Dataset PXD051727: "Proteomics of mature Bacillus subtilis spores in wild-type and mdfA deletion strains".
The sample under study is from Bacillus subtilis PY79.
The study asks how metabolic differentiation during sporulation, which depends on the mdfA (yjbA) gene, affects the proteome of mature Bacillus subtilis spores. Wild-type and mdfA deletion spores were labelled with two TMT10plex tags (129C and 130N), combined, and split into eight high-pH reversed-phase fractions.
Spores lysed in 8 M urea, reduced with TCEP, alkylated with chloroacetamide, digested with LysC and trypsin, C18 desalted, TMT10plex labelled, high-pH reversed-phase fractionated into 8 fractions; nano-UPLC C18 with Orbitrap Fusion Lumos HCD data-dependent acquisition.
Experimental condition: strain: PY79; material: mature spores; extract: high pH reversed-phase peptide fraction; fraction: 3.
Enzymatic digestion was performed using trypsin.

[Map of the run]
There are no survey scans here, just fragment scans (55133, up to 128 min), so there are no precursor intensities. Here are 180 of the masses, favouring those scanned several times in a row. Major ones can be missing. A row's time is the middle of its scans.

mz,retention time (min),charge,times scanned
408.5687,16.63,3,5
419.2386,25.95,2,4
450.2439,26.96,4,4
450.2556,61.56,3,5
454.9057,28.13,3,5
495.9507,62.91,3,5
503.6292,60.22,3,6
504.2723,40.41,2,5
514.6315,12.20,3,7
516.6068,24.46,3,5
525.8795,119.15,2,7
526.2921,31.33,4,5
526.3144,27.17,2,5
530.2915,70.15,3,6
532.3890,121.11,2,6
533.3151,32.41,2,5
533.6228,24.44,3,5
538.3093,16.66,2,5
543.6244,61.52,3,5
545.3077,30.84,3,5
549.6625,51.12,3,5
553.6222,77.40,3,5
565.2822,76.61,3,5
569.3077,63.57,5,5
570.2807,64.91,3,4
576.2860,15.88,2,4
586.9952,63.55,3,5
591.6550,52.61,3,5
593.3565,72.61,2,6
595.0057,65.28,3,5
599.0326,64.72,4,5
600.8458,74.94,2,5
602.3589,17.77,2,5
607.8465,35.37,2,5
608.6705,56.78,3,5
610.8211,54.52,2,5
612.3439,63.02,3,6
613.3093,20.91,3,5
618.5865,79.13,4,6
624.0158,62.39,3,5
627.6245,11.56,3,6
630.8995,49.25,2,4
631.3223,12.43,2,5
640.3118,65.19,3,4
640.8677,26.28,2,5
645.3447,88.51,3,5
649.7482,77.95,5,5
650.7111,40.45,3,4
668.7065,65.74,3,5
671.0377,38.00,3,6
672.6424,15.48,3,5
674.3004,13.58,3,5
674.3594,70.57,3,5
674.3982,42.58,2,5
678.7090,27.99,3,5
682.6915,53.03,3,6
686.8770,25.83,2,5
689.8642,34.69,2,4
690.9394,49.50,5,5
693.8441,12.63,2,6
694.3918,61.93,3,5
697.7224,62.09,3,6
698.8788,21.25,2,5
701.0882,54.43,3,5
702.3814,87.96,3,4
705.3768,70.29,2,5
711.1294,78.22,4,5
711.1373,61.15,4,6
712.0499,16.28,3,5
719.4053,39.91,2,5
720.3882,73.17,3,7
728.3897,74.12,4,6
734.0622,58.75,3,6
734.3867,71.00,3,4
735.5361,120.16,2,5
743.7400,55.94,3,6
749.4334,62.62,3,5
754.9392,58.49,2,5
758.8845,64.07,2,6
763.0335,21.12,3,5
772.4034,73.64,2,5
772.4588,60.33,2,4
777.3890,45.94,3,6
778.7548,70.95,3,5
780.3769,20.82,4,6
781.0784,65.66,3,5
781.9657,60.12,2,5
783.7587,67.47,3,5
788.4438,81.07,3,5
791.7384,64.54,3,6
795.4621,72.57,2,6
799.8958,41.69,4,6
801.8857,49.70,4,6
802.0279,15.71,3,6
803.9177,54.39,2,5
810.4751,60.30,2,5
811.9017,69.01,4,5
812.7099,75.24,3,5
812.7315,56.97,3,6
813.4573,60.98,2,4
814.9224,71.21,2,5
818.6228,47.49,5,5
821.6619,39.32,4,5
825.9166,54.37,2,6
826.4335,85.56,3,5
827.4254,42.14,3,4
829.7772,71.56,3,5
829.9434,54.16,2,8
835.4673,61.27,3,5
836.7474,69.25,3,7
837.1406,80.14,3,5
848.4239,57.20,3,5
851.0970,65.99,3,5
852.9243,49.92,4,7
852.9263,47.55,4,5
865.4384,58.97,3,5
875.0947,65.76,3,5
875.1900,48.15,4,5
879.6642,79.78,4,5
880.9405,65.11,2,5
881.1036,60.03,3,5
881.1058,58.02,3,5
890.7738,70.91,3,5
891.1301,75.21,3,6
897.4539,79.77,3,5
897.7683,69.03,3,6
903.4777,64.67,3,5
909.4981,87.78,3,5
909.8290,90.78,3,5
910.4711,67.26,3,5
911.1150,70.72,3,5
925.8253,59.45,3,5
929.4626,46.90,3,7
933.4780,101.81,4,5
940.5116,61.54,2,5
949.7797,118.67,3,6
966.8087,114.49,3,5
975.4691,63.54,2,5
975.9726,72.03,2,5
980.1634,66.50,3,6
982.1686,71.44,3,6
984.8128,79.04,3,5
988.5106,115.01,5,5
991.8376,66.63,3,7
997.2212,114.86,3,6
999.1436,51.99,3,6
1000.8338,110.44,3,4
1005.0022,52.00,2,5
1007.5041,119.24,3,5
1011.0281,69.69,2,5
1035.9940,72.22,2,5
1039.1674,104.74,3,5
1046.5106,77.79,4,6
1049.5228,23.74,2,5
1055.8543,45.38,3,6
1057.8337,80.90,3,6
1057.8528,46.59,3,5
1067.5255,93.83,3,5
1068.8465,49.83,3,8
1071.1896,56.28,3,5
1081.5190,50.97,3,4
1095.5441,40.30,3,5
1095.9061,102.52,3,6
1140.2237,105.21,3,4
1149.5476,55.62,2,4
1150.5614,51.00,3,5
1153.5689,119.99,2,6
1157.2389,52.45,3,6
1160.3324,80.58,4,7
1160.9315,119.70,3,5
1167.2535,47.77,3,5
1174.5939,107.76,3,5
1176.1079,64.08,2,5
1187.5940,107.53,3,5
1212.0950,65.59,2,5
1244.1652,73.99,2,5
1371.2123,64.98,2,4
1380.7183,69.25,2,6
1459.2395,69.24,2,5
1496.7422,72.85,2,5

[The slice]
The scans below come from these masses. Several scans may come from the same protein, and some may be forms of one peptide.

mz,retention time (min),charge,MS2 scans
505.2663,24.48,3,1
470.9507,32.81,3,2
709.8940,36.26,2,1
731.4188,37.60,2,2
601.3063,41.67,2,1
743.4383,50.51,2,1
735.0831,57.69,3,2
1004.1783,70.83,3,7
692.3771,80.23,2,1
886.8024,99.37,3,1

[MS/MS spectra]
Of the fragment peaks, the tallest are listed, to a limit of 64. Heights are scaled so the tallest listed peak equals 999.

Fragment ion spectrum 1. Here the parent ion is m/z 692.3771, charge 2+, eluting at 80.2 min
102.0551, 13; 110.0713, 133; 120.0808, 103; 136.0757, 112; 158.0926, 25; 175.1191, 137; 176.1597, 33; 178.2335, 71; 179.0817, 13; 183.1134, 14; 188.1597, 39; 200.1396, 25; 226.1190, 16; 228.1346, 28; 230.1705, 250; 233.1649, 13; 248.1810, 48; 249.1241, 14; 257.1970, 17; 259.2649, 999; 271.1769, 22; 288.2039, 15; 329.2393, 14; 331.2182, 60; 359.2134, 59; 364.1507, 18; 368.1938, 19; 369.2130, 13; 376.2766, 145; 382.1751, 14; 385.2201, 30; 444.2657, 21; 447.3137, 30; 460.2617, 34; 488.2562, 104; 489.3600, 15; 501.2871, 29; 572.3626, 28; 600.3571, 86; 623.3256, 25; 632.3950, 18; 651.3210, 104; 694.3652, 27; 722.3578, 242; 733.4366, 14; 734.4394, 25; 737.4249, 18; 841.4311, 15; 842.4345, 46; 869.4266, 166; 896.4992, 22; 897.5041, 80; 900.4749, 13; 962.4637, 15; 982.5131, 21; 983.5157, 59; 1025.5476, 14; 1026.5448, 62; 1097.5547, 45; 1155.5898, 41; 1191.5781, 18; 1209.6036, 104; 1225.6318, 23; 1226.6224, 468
Call: [+229.1629]-EEYAFLNLR, probability 99%
Source protein: Ribosomal large subunit pseudouridine synthase B (rluB, P35159)
Ions assigned: 102.0551 = Imm-E, 120.0808 = Imm-F, 136.0757 = Imm-Y, 158.0926 = y(1)-17, 175.1191 = y(1), 230.1705 = whole tag, 271.1769 = y(2)-17, 288.2039 = y(2), 331.2182 = a(1), 359.2134 = b(1), 364.1507 = internal EYA, 382.1751 = internal YAF, 385.2201 = y(3)-17, 460.2617 = a(2), 488.2562 = b(2), 623.3256 = a(3), 651.3210 = b(3), 694.3652 = a(4), 722.3578 = b(4), 733.4366 = y(6), 841.4311 = a(5), 869.4266 = b(5), 896.4992 = y(7), 982.5131 = b(6), 1025.5476 = y(8)

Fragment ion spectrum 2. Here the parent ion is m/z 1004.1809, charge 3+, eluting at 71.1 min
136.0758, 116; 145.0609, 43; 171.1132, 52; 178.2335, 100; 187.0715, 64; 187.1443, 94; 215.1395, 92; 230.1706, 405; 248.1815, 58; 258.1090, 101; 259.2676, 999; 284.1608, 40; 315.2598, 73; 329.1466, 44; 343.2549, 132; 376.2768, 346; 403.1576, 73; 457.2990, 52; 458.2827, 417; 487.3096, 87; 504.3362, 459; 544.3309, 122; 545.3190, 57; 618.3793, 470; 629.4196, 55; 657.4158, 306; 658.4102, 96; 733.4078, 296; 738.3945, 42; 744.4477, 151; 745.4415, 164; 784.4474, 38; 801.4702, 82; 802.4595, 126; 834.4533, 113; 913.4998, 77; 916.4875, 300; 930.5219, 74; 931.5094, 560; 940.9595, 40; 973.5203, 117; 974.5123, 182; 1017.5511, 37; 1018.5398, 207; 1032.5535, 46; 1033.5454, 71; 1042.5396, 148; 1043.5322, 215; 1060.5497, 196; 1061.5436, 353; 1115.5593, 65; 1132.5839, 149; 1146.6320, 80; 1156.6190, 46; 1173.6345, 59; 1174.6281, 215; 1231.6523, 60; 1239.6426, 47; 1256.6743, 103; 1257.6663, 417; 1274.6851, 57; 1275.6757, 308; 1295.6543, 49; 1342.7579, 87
Call: [+229.1629]-INSISGN[+0.9840]GSITIGEAAYNSPTN[+0.9840]NQK[+229.1629], probability 95%
Source protein: Uncharacterized protein YdgB (ydgB, P96700)
Ions assigned: 136.0758 = Imm-Y, 145.0609 = internal SG, 171.1132 = internal IG, 187.0715 = internal GE, 187.1443 = internal IT-28, 215.1395 = internal IT, 230.1706 = whole tag, 258.1090 = internal GEA, 315.2598 = a(1), 329.1466 = internal GEAA, 343.2549 = b(1), 376.2768 = y(1), 457.2990 = b(2), 487.3096 = y(2)-17, 504.3362 = y(2), 544.3309 = b(3), 618.3793 = y(3), 629.4196 = a(4), 657.4158 = b(4), 733.4078 = y(4), 744.4477 = b(5), 784.4474 = b(6)-17, 801.4702 = b(6), 834.4533 = y(5), 913.4998 = y(6)-18, 931.5094 = y(6), 973.5203 = b(8), 1018.5398 = y(7), 1032.5535 = a(9), 1042.5396 = b(9)-18, 1043.5322 = b(9)-17, 1060.5497 = b(9), 1115.5593 = y(8)-17, 1132.5839 = y(8), 1156.6190 = b(10)-17, 1173.6345 = b(10), 1256.6743 = b(11)-18, 1257.6663 = b(11)-17, 1274.6851 = b(11), 1295.6543 = y(9)

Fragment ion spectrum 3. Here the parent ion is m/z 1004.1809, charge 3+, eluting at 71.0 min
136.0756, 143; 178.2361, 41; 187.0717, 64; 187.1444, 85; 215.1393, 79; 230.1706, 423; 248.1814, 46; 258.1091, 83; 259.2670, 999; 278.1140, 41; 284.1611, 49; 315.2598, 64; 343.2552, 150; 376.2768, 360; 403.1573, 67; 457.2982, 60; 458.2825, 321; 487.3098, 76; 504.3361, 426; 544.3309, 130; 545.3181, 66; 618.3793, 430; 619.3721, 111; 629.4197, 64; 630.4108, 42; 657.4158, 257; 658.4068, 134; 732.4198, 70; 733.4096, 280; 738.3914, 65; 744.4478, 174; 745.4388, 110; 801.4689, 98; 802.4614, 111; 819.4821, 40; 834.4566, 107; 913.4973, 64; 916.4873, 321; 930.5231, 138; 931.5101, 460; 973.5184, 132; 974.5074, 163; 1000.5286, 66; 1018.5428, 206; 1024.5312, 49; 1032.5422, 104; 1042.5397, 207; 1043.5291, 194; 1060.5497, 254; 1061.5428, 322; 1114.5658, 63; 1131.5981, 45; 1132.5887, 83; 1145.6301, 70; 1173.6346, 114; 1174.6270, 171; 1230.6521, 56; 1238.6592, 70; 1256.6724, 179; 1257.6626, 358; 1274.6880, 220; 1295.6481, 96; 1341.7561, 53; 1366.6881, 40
Same precursor as scan 2 and at about the same time. Shared peaks include scan 2's y(2), y(3), y(4), y(5), y(6), y(7), y(8) and y(9).
Call: [+229.1629]-INSISGN[+0.9840]GSITIGEAAYNSPTN[+0.9840]NQK[+229.1629], probability 75%; alternatively [+229.1629]-INSISGN[+0.9840]GSITIGEAAYNSPTNN[+0.9840]QK[+229.1629], probability 20%
Source protein: Uncharacterized protein YdgB (ydgB, P96700)
Ions assigned, assuming the first: 136.0756 = Imm-Y, 187.0717 = internal GE, 187.1444 = internal IT-28, 215.1393 = internal IT, 230.1706 = whole tag, 258.1091 = internal GEA, 278.1140 = internal YN, 315.2598 = a(1), 343.2552 = b(1), 376.2768 = y(1), 457.2982 = b(2), 487.3098 = y(2)-17, 504.3361 = y(2), 544.3309 = b(3), 618.3793 = y(3), 629.4197 = a(4), 657.4158 = b(4), 733.4096 = y(4), 744.4478 = b(5), 801.4689 = b(6), 834.4566 = y(5), 913.4973 = y(6)-18, 931.5101 = y(6), 973.5184 = b(8), 1000.5286 = y(7)-18, 1018.5428 = y(7), 1042.5397 = b(9)-18, 1043.5291 = b(9)-17, 1060.5497 = b(9), 1114.5658 = y(8)-18, 1132.5887 = y(8), 1173.6346 = b(10), 1256.6724 = b(11)-18, 1257.6626 = b(11)-17, 1274.6880 = b(11), 1295.6481 = y(9), 1366.6881 = y(10)

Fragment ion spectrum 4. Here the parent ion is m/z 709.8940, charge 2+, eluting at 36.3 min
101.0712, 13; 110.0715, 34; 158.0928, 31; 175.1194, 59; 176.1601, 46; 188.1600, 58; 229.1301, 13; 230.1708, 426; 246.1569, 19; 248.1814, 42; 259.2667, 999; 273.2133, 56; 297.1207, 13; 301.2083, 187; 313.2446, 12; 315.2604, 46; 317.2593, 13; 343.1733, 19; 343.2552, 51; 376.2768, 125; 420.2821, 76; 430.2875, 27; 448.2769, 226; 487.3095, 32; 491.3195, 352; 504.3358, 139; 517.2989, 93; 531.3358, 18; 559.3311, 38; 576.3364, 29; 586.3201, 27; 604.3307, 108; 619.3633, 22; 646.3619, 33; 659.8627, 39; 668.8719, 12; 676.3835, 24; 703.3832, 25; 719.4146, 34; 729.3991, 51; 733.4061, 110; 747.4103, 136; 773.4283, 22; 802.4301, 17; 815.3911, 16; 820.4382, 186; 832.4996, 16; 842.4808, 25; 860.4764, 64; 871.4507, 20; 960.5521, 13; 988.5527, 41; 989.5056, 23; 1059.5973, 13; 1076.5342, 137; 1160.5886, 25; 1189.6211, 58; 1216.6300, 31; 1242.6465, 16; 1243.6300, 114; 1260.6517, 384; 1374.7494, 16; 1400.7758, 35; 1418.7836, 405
Call: [+229.1629]-LSESTIQANAR, probability 99%
Source protein: Glucosamine-6-phosphate deaminase 2 (gamA, O31458)
Ions assigned: 101.0712 = Imm-Q, 158.0928 = y(1)-17, 175.1194 = y(1), 229.1301 = y(2)-17, 230.1708 = whole tag, 246.1569 = y(2), 315.2604 = a(1), 343.1733 = y(3)-17, 343.2552 = b(1), 430.2875 = b(2), 531.3358 = a(3), 559.3311 = b(3), 646.3619 = b(4), 719.4146 = a(5), 729.3991 = b(5)-18, 747.4103 = b(5), 773.4283 = y(7), 842.4808 = b(6)-18, 960.5521 = a(7), 988.5527 = b(7), 989.5056 = y(9), 1059.5973 = b(8), 1076.5342 = y(10), 1418.7836 = parent

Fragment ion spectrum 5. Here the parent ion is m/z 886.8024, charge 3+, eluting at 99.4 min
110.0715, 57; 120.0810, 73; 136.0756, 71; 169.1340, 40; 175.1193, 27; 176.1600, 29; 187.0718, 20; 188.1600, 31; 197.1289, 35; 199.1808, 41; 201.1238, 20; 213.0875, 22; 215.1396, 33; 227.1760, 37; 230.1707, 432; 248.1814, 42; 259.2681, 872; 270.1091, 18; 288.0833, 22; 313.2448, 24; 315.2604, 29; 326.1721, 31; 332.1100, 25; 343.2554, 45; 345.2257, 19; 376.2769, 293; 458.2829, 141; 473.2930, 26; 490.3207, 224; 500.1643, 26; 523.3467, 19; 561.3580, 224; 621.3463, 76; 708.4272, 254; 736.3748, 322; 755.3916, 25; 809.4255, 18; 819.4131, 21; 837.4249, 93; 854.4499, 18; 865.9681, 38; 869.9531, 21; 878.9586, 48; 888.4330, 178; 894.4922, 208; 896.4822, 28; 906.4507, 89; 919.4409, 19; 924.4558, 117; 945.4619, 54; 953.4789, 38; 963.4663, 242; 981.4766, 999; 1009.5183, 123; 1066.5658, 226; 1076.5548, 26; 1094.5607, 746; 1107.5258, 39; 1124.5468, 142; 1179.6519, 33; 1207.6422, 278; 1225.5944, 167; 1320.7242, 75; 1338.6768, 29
Call: [+229.1629]-LDYDTSGLLLLTN[+0.9840]DGEFANK[+229.1629], probability 99%
Source protein: Ribosomal large subunit pseudouridine synthase B (rluB, P35159)
Ions assigned: 120.0810 = Imm-F, 136.0756 = Imm-Y, 187.0718 = internal GE, 197.1289 = internal LT-18, 199.1808 = internal LL-28, 215.1396 = internal LT, 227.1760 = internal LL, 230.1707 = whole tag, 288.0833 = internal N[+0.9840]DG, 315.2604 = a(1), 332.1100 = internal TN[+0.9840]D, 343.2554 = b(1), 376.2769 = y(1), 458.2829 = b(2), 473.2930 = y(2)-17, 490.3207 = y(2), 561.3580 = y(3), 621.3463 = b(3), 708.4272 = y(4), 736.3748 = b(4), 809.4255 = a(5), 819.4131 = b(5)-18, 837.4249 = b(5), 894.4922 = y(6), 906.4507 = b(6)-18, 924.4558 = b(6), 953.4789 = a(7), 963.4663 = b(7)-18, 981.4766 = b(7), 1009.5183 = y(7), 1066.5658 = a(8), 1076.5548 = b(8)-18, 1094.5607 = b(8), 1107.5258 = y(8)-17, 1124.5468 = y(8), 1179.6519 = a(9), 1207.6422 = b(9), 1225.5944 = y(9), 1320.7242 = b(10), 1338.6768 = y(10)

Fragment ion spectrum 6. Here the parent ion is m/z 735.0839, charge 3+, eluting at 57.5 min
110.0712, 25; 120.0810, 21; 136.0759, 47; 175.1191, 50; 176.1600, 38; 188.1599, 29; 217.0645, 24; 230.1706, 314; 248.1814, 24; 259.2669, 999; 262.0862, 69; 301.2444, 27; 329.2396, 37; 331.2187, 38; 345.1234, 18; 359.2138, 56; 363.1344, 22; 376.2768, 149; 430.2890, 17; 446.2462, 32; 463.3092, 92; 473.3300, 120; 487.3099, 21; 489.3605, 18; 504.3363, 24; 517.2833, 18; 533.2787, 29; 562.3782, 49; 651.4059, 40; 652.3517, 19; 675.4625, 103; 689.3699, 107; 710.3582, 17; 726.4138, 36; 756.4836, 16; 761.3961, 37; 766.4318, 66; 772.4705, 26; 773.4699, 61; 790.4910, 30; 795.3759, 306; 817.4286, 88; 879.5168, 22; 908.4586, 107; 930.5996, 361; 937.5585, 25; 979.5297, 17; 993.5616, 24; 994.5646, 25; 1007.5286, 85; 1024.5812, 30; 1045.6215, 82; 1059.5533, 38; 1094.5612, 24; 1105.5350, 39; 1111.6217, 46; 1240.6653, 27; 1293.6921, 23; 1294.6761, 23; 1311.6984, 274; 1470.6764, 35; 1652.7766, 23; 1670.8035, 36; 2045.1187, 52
Call: [+229.1629]-VTGSDQIEVN[+0.9840]GLK[+229.1629]VER, probability 99%
Source protein: Ribosomal large subunit pseudouridine synthase B (rluB, P35159)
Ions assigned: 175.1191 = y(1), 230.1706 = whole tag, 301.2444 = a(1), 329.2396 = b(1), 430.2890 = b(2), 487.3099 = b(3), 689.3699 = b(5), 817.4286 = b(6), 930.5996 = y(6), 1045.6215 = y(7), 1059.5533 = b(8)

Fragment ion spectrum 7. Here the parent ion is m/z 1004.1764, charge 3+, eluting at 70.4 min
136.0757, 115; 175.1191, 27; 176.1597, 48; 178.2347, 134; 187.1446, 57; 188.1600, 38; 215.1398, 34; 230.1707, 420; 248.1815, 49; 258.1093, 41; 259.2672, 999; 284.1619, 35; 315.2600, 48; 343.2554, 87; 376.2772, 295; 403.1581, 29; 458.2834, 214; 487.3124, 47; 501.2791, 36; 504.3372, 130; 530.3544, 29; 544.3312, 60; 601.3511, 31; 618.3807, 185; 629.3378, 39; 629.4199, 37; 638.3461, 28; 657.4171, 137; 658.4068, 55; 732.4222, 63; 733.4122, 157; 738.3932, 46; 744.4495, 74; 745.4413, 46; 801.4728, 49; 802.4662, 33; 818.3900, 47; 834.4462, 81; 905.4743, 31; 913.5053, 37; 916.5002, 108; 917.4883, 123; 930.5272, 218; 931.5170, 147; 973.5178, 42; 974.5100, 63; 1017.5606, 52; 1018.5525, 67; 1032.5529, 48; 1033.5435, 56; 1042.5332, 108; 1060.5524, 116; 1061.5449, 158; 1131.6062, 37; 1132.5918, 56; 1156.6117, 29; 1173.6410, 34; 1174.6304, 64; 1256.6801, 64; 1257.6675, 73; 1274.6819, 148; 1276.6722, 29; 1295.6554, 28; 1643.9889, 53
The same precursor as scan 2. Shared peaks include that scan's y(2), y(3), y(4), y(5), y(6), y(7), y(8) and y(9).
Call: [+229.1629]-INSISGN[+0.9840]GSITIGEAAYNSPTN[+0.9840]NQK[+229.1629], probability 75%; alternatively [+229.1629]-INSISGN[+0.9840]GSITIGEAAYN[+0.9840]SPTNNQK[+229.1629], probability 15%
Source protein: Uncharacterized protein YdgB (ydgB, P96700)
Ions assigned, assuming the first: 136.0757 = Imm-Y, 187.1446 = internal IT-28, 215.1398 = internal IT, 230.1707 = whole tag, 258.1093 = internal GEA, 315.2600 = a(1), 343.2554 = b(1), 376.2772 = y(1), 487.3124 = y(2)-17, 504.3372 = y(2), 544.3312 = b(3), 601.3511 = y(3)-17, 618.3807 = y(3), 629.4199 = a(4), 657.4171 = b(4), 733.4122 = y(4), 744.4495 = b(5), 801.4728 = b(6), 834.4462 = y(5), 913.5053 = y(6)-18, 916.5002 = b(7), 931.5170 = y(6), 973.5178 = b(8), 1018.5525 = y(7), 1032.5529 = a(9), 1042.5332 = b(9)-18, 1060.5524 = b(9), 1132.5918 = y(8), 1156.6117 = b(10)-17, 1173.6410 = b(10), 1256.6801 = b(11)-18, 1257.6675 = b(11)-17, 1274.6819 = b(11), 1295.6554 = y(9)

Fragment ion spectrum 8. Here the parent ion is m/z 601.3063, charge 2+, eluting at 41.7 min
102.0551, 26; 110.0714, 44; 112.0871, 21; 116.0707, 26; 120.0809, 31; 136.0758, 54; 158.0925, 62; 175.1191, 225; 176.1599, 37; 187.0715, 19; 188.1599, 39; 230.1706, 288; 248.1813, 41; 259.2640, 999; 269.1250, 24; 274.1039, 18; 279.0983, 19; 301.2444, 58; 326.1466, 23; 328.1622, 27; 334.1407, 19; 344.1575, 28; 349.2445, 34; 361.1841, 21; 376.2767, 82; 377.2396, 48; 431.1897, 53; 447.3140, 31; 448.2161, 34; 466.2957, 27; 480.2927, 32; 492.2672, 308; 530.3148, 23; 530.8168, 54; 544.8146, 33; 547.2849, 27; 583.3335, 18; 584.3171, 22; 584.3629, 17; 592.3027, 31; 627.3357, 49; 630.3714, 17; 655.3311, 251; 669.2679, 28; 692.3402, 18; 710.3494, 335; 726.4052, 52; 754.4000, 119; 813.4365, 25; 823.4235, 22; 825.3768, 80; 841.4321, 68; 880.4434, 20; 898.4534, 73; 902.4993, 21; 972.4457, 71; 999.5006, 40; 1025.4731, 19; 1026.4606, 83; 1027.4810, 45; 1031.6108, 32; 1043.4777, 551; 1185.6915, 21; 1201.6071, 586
Call: [+229.1629]-FDYVSGER, probability 99%
Source protein: Uncharacterized protein YqeH (yqeH, P54453)
Ions assigned: 102.0551 = Imm-E, 112.0871 = Imm-R-17, 120.0809 = Imm-F, 136.0758 = Imm-Y, 158.0925 = y(1)-17, 175.1191 = y(1), 230.1706 = whole tag, 274.1039 = internal SGE, 344.1575 = y(3)-17, 349.2445 = a(1), 361.1841 = y(3), 377.2396 = b(1), 431.1897 = y(4)-17, 448.2161 = y(4), 492.2672 = b(2), 547.2849 = y(5), 592.3027 = parent-18^2, 627.3357 = a(3), 655.3311 = b(3), 692.3402 = y(6)-18, 710.3494 = y(6), 726.4052 = a(4), 754.4000 = b(4), 813.4365 = a(5), 823.4235 = b(5)-18, 825.3768 = y(7), 841.4321 = b(5), 880.4434 = b(6)-18, 898.4534 = b(6), 1201.6071 = parent

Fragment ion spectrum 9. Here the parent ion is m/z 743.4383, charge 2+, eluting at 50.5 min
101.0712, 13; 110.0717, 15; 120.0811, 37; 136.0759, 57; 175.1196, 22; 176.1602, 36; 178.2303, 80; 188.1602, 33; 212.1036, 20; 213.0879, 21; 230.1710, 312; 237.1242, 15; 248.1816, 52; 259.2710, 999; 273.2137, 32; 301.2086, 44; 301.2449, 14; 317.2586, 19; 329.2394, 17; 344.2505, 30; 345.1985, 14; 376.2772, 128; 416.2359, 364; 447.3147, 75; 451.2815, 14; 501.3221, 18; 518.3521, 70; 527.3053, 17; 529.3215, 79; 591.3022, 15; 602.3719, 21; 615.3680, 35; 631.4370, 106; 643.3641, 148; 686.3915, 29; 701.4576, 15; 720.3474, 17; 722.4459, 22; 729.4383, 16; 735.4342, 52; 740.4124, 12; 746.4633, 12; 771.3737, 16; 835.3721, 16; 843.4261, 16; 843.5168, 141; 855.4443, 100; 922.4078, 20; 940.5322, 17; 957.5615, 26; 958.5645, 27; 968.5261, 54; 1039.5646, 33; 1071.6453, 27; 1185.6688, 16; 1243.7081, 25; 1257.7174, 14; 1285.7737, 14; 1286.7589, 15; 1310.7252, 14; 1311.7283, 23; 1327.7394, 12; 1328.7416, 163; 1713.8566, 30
Call: [+229.1629]-ADINPDLAAK[+229.1629], probability 99%
Source protein: Putative phosphohydrolase YueE (yueE, O32098)
Ions assigned: 230.1710 = whole tag, 273.2137 = a(1), 301.2086 = b(1), 376.2772 = y(1), 416.2359 = b(2), 447.3147 = y(2), 501.3221 = a(3), 518.3521 = y(3), 529.3215 = b(3), 615.3680 = a(4), 631.4370 = y(4), 643.3641 = b(4), 729.4383 = y(5)-17, 740.4124 = b(5), 746.4633 = y(5), 843.5168 = y(6), 855.4443 = b(6), 940.5322 = y(7)-17, 957.5615 = y(7), 958.5645 = y(7) isotope, 968.5261 = b(7), 1039.5646 = b(8), 1185.6688 = y(9)

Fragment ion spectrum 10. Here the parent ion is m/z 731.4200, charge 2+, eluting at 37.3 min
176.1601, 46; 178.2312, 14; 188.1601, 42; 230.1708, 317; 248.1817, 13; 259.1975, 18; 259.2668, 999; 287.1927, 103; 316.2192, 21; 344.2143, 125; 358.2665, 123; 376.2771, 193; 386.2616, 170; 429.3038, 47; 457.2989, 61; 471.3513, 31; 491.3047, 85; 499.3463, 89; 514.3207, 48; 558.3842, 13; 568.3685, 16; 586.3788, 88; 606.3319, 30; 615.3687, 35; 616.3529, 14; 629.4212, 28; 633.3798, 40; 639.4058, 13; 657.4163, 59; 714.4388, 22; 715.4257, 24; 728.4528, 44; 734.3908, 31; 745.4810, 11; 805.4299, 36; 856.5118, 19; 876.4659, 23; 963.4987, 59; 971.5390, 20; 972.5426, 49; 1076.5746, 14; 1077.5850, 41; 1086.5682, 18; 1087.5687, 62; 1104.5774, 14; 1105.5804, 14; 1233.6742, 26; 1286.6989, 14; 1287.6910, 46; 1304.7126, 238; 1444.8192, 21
Call: [+229.1629]-GVISAAQDDK[+229.1629], probability 99%
Source protein: Ribosomal large subunit pseudouridine synthase B (rluB, P35159)
Ions assigned: 230.1708 = whole tag, 259.1975 = a(1), 287.1927 = b(1), 358.2665 = a(2), 376.2771 = y(1), 386.2616 = b(2), 471.3513 = a(3), 491.3047 = y(2), 499.3463 = b(3), 558.3842 = a(4), 568.3685 = b(4)-18, 586.3788 = b(4), 606.3319 = y(3), 629.4212 = a(5), 639.4058 = b(5)-18, 657.4163 = b(5), 728.4528 = b(6), 734.3908 = y(4), 805.4299 = y(5), 856.5118 = b(7), 876.4659 = y(6), 963.4987 = y(7), 971.5390 = b(8), 1076.5746 = y(8), 1086.5682 = b(9)

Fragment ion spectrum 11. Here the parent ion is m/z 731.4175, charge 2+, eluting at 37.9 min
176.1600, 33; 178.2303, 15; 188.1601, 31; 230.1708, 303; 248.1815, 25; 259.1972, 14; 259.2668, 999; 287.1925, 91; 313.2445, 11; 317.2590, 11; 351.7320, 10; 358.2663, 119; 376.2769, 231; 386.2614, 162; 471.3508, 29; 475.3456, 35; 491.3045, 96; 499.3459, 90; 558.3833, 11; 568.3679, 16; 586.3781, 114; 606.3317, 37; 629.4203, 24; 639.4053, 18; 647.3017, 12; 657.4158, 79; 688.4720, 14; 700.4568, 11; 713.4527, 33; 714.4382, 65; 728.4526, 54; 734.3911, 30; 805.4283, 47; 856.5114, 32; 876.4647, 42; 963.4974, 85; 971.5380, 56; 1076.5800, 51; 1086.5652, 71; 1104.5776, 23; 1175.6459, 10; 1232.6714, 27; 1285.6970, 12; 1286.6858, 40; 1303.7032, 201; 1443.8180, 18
Same precursor as scan 10. The peaks in common include scan 10's y(1), y(2), y(3), y(4), y(5), y(6), y(7) and y(8).
Call: [+229.1629]-GVISAAQDDK[+229.1629], probability 99%
Source protein: Ribosomal large subunit pseudouridine synthase B (rluB, P35159)
Ions assigned: 230.1708 = whole tag, 259.1972 = a(1), 287.1925 = b(1), 358.2663 = a(2), 376.2769 = y(1), 386.2614 = b(2), 471.3508 = a(3), 491.3045 = y(2), 499.3459 = b(3), 558.3833 = a(4), 568.3679 = b(4)-18, 586.3781 = b(4), 606.3317 = y(3), 629.4203 = a(5), 639.4053 = b(5)-18, 657.4158 = b(5), 700.4568 = a(6), 728.4526 = b(6), 734.3911 = y(4), 805.4283 = y(5), 856.5114 = b(7), 876.4647 = y(6), 963.4974 = y(7), 971.5380 = b(8), 1076.5800 = y(8), 1086.5652 = b(9), 1175.6459 = y(9)

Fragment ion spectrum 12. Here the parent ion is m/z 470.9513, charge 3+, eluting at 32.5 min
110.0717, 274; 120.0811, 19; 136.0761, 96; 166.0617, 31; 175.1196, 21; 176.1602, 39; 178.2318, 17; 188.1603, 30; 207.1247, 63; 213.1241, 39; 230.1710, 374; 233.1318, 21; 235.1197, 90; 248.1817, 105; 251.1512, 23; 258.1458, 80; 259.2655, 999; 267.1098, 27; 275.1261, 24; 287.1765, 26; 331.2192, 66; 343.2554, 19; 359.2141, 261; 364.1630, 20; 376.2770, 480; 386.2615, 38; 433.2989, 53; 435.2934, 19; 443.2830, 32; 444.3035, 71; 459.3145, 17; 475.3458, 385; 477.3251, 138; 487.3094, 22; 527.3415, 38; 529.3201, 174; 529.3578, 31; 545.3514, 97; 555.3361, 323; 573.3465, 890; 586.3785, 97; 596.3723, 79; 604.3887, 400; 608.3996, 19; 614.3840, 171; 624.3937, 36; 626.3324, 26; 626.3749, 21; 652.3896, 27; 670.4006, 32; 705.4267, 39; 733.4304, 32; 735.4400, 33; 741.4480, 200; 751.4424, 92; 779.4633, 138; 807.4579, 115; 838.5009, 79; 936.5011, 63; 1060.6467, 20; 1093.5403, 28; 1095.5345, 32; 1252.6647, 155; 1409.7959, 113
Call: [+229.1629]-ELTPHEVK[+229.1629], probability 99%
Source protein: Ribosomal large subunit pseudouridine synthase B (rluB, P35159)
Ions assigned: 110.0717 = Imm-H, 207.1247 = internal PH-28, 230.1710 = whole tag, 235.1197 = internal PH, 267.1098 = internal HE, 331.2192 = a(1), 359.2141 = b(1), 364.1630 = internal PHE, 376.2770 = y(1), 444.3035 = a(2), 475.3458 = y(2), 545.3514 = a(3), 555.3361 = b(3)-18, 573.3465 = b(3), 586.3785 = y(3)-18, 604.3887 = y(3), 652.3896 = b(4)-18, 670.4006 = b(4), 741.4480 = y(4), 779.4633 = a(5), 807.4579 = b(5), 838.5009 = y(5), 936.5011 = b(6)

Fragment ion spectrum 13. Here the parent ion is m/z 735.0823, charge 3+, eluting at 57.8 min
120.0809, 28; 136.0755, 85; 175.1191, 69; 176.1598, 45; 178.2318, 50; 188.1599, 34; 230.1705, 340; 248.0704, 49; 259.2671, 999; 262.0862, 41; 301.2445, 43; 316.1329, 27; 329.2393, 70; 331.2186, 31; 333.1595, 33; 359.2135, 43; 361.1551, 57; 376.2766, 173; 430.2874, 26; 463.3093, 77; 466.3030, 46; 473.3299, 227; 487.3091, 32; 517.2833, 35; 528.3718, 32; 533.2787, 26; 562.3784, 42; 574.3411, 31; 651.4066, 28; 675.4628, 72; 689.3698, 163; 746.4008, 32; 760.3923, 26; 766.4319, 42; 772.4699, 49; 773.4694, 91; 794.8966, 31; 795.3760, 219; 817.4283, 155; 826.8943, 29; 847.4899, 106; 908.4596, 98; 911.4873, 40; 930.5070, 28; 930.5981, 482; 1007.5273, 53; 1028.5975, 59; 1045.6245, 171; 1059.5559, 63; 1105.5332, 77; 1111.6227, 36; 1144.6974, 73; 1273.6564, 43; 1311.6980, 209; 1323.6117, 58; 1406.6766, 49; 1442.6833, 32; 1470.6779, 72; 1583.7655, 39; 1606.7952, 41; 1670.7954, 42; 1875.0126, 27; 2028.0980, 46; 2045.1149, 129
The same precursor as scan 6 and at about the same time. The peaks in common include scan 6's b(2), b(3), b(5), b(6), b(8), y(1), y(6) and y(7).
Call: [+229.1629]-VTGSDQIEVN[+0.9840]GLK[+229.1629]VER, probability 99%
Source protein: Ribosomal large subunit pseudouridine synthase B (rluB, P35159)
Ions assigned: 175.1191 = y(1), 230.1705 = whole tag, 301.2445 = a(1), 329.2393 = b(1), 430.2874 = b(2), 487.3091 = b(3), 528.3718 = internal GLK[+229.1629], 574.3411 = b(4), 689.3698 = b(5), 817.4283 = b(6), 930.5070 = b(7), 930.5981 = y(6), 1028.5975 = y(7)-17, 1045.6245 = y(7), 1059.5559 = b(8), 1144.6974 = y(8), 1273.6564 = b(10), 1875.0126 = y(15)

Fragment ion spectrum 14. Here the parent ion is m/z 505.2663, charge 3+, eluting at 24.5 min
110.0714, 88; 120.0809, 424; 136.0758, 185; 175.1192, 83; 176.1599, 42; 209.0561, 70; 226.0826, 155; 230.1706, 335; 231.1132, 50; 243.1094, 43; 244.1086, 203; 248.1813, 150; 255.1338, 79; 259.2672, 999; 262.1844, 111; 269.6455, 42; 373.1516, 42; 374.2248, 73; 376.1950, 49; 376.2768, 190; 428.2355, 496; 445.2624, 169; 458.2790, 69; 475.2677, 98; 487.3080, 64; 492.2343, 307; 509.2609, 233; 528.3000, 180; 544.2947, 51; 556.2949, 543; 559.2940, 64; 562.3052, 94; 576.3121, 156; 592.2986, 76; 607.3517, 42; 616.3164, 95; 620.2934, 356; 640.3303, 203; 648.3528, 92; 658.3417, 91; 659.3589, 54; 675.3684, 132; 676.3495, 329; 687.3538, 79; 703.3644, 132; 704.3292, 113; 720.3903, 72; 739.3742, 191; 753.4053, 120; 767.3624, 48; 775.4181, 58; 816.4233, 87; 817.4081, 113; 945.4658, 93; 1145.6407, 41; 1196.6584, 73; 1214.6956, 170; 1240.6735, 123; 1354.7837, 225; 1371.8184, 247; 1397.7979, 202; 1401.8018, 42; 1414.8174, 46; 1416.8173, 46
Call: [+229.1629]-ASSSNVYTVSNR, probability 90%
Source protein: Pectate lyase (pel, P39116)
Ions assigned: 136.0758 = Imm-Y, 175.1192 = y(1), 230.1706 = whole tag, 376.1950 = y(3), 475.2677 = b(3), 544.2947 = b(4)-18, 562.3052 = b(4), 576.3121 = y(5), 648.3528 = a(5), 658.3417 = b(5)-18, 676.3495 = b(5), 739.3742 = y(6), 775.4181 = b(6)

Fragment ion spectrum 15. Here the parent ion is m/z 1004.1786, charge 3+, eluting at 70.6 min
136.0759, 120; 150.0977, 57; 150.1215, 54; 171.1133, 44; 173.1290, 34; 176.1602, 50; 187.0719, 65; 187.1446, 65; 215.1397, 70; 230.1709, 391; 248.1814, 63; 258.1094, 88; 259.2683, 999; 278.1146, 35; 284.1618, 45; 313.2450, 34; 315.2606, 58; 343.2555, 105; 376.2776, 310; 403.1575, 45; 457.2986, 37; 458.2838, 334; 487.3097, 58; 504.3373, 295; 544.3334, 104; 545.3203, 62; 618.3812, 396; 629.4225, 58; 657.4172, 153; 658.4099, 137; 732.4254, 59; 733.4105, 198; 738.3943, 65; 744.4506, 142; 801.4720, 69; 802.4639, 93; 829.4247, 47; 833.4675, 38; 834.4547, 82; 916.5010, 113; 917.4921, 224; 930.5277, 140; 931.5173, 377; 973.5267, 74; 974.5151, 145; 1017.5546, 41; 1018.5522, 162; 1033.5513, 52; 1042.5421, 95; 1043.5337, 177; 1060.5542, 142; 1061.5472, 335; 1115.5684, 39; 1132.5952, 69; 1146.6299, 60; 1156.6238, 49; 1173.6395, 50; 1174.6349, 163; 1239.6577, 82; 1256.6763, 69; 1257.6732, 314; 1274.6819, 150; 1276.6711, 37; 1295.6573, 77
Same precursor as scan 2 and at about the same time. The peaks in common include scan 2's y(2), y(3), y(4), y(5), y(6), y(7), y(8) and y(9).
Call: [+229.1629]-INSISGN[+0.9840]GSITIGEAAYNSPTN[+0.9840]NQK[+229.1629], probability 90%
Source protein: Uncharacterized protein YdgB (ydgB, P96700)
Ions assigned: 136.0759 = Imm-Y, 171.1133 = internal IG, 187.0719 = internal GE, 187.1446 = internal IT-28, 215.1397 = internal IT, 230.1709 = whole tag, 258.1094 = internal GEA, 278.1146 = internal YN, 315.2606 = a(1), 343.2555 = b(1), 376.2776 = y(1), 457.2986 = b(2), 487.3097 = y(2)-17, 504.3373 = y(2), 544.3334 = b(3), 618.3812 = y(3), 629.4225 = a(4), 657.4172 = b(4), 733.4105 = y(4), 744.4506 = b(5), 801.4720 = b(6), 834.4547 = y(5), 916.5010 = b(7), 931.5173 = y(6), 973.5267 = b(8), 1018.5522 = y(7), 1042.5421 = b(9)-18, 1043.5337 = b(9)-17, 1060.5542 = b(9), 1115.5684 = y(8)-17, 1132.5952 = y(8), 1156.6238 = b(10)-17, 1173.6395 = b(10), 1256.6763 = b(11)-18, 1257.6732 = b(11)-17, 1274.6819 = b(11), 1295.6573 = y(9)

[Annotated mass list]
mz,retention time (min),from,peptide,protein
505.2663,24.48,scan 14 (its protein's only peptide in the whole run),[+229.1629]-ASSSNVYTVSNR,pel (rests on one peptide)
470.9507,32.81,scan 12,[+229.1629]-ELTPHEVK[+229.1629],rluB
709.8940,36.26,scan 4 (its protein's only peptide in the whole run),[+229.1629]-LSESTIQANAR,gamA (rests on one peptide)
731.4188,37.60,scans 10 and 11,[+229.1629]-GVISAAQDDK[+229.1629],rluB
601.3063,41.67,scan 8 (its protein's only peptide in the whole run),[+229.1629]-FDYVSGER,yqeH (rests on one peptide)
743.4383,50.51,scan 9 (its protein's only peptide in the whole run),[+229.1629]-ADINPDLAAK[+229.1629],yueE (rests on one peptide)
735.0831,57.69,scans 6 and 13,[+229.1629]-VTGSDQIEVN[+0.9840]GLK[+229.1629]VER,rluB
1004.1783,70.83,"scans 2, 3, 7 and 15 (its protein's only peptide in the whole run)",[+229.1629]-INSISGN[+0.9840]GSITIGEAAYNSPTN[+0.9840]NQK[+229.1629],ydgB (rests on one peptide)
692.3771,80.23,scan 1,[+229.1629]-EEYAFLNLR,rluB
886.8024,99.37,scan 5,[+229.1629]-LDYDTSGLLLLTN[+0.9840]DGEFANK[+229.1629],rluB

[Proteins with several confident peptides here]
- Scans 1, 5, 6, 10, 11, 12 and 13: 5 peptides of Ribosomal large subunit pseudouridine synthase B (rluB, P35159). These scans cover residues 42-57, 70-79, 101-120, 207-215 and 224-231 of its 244 residues.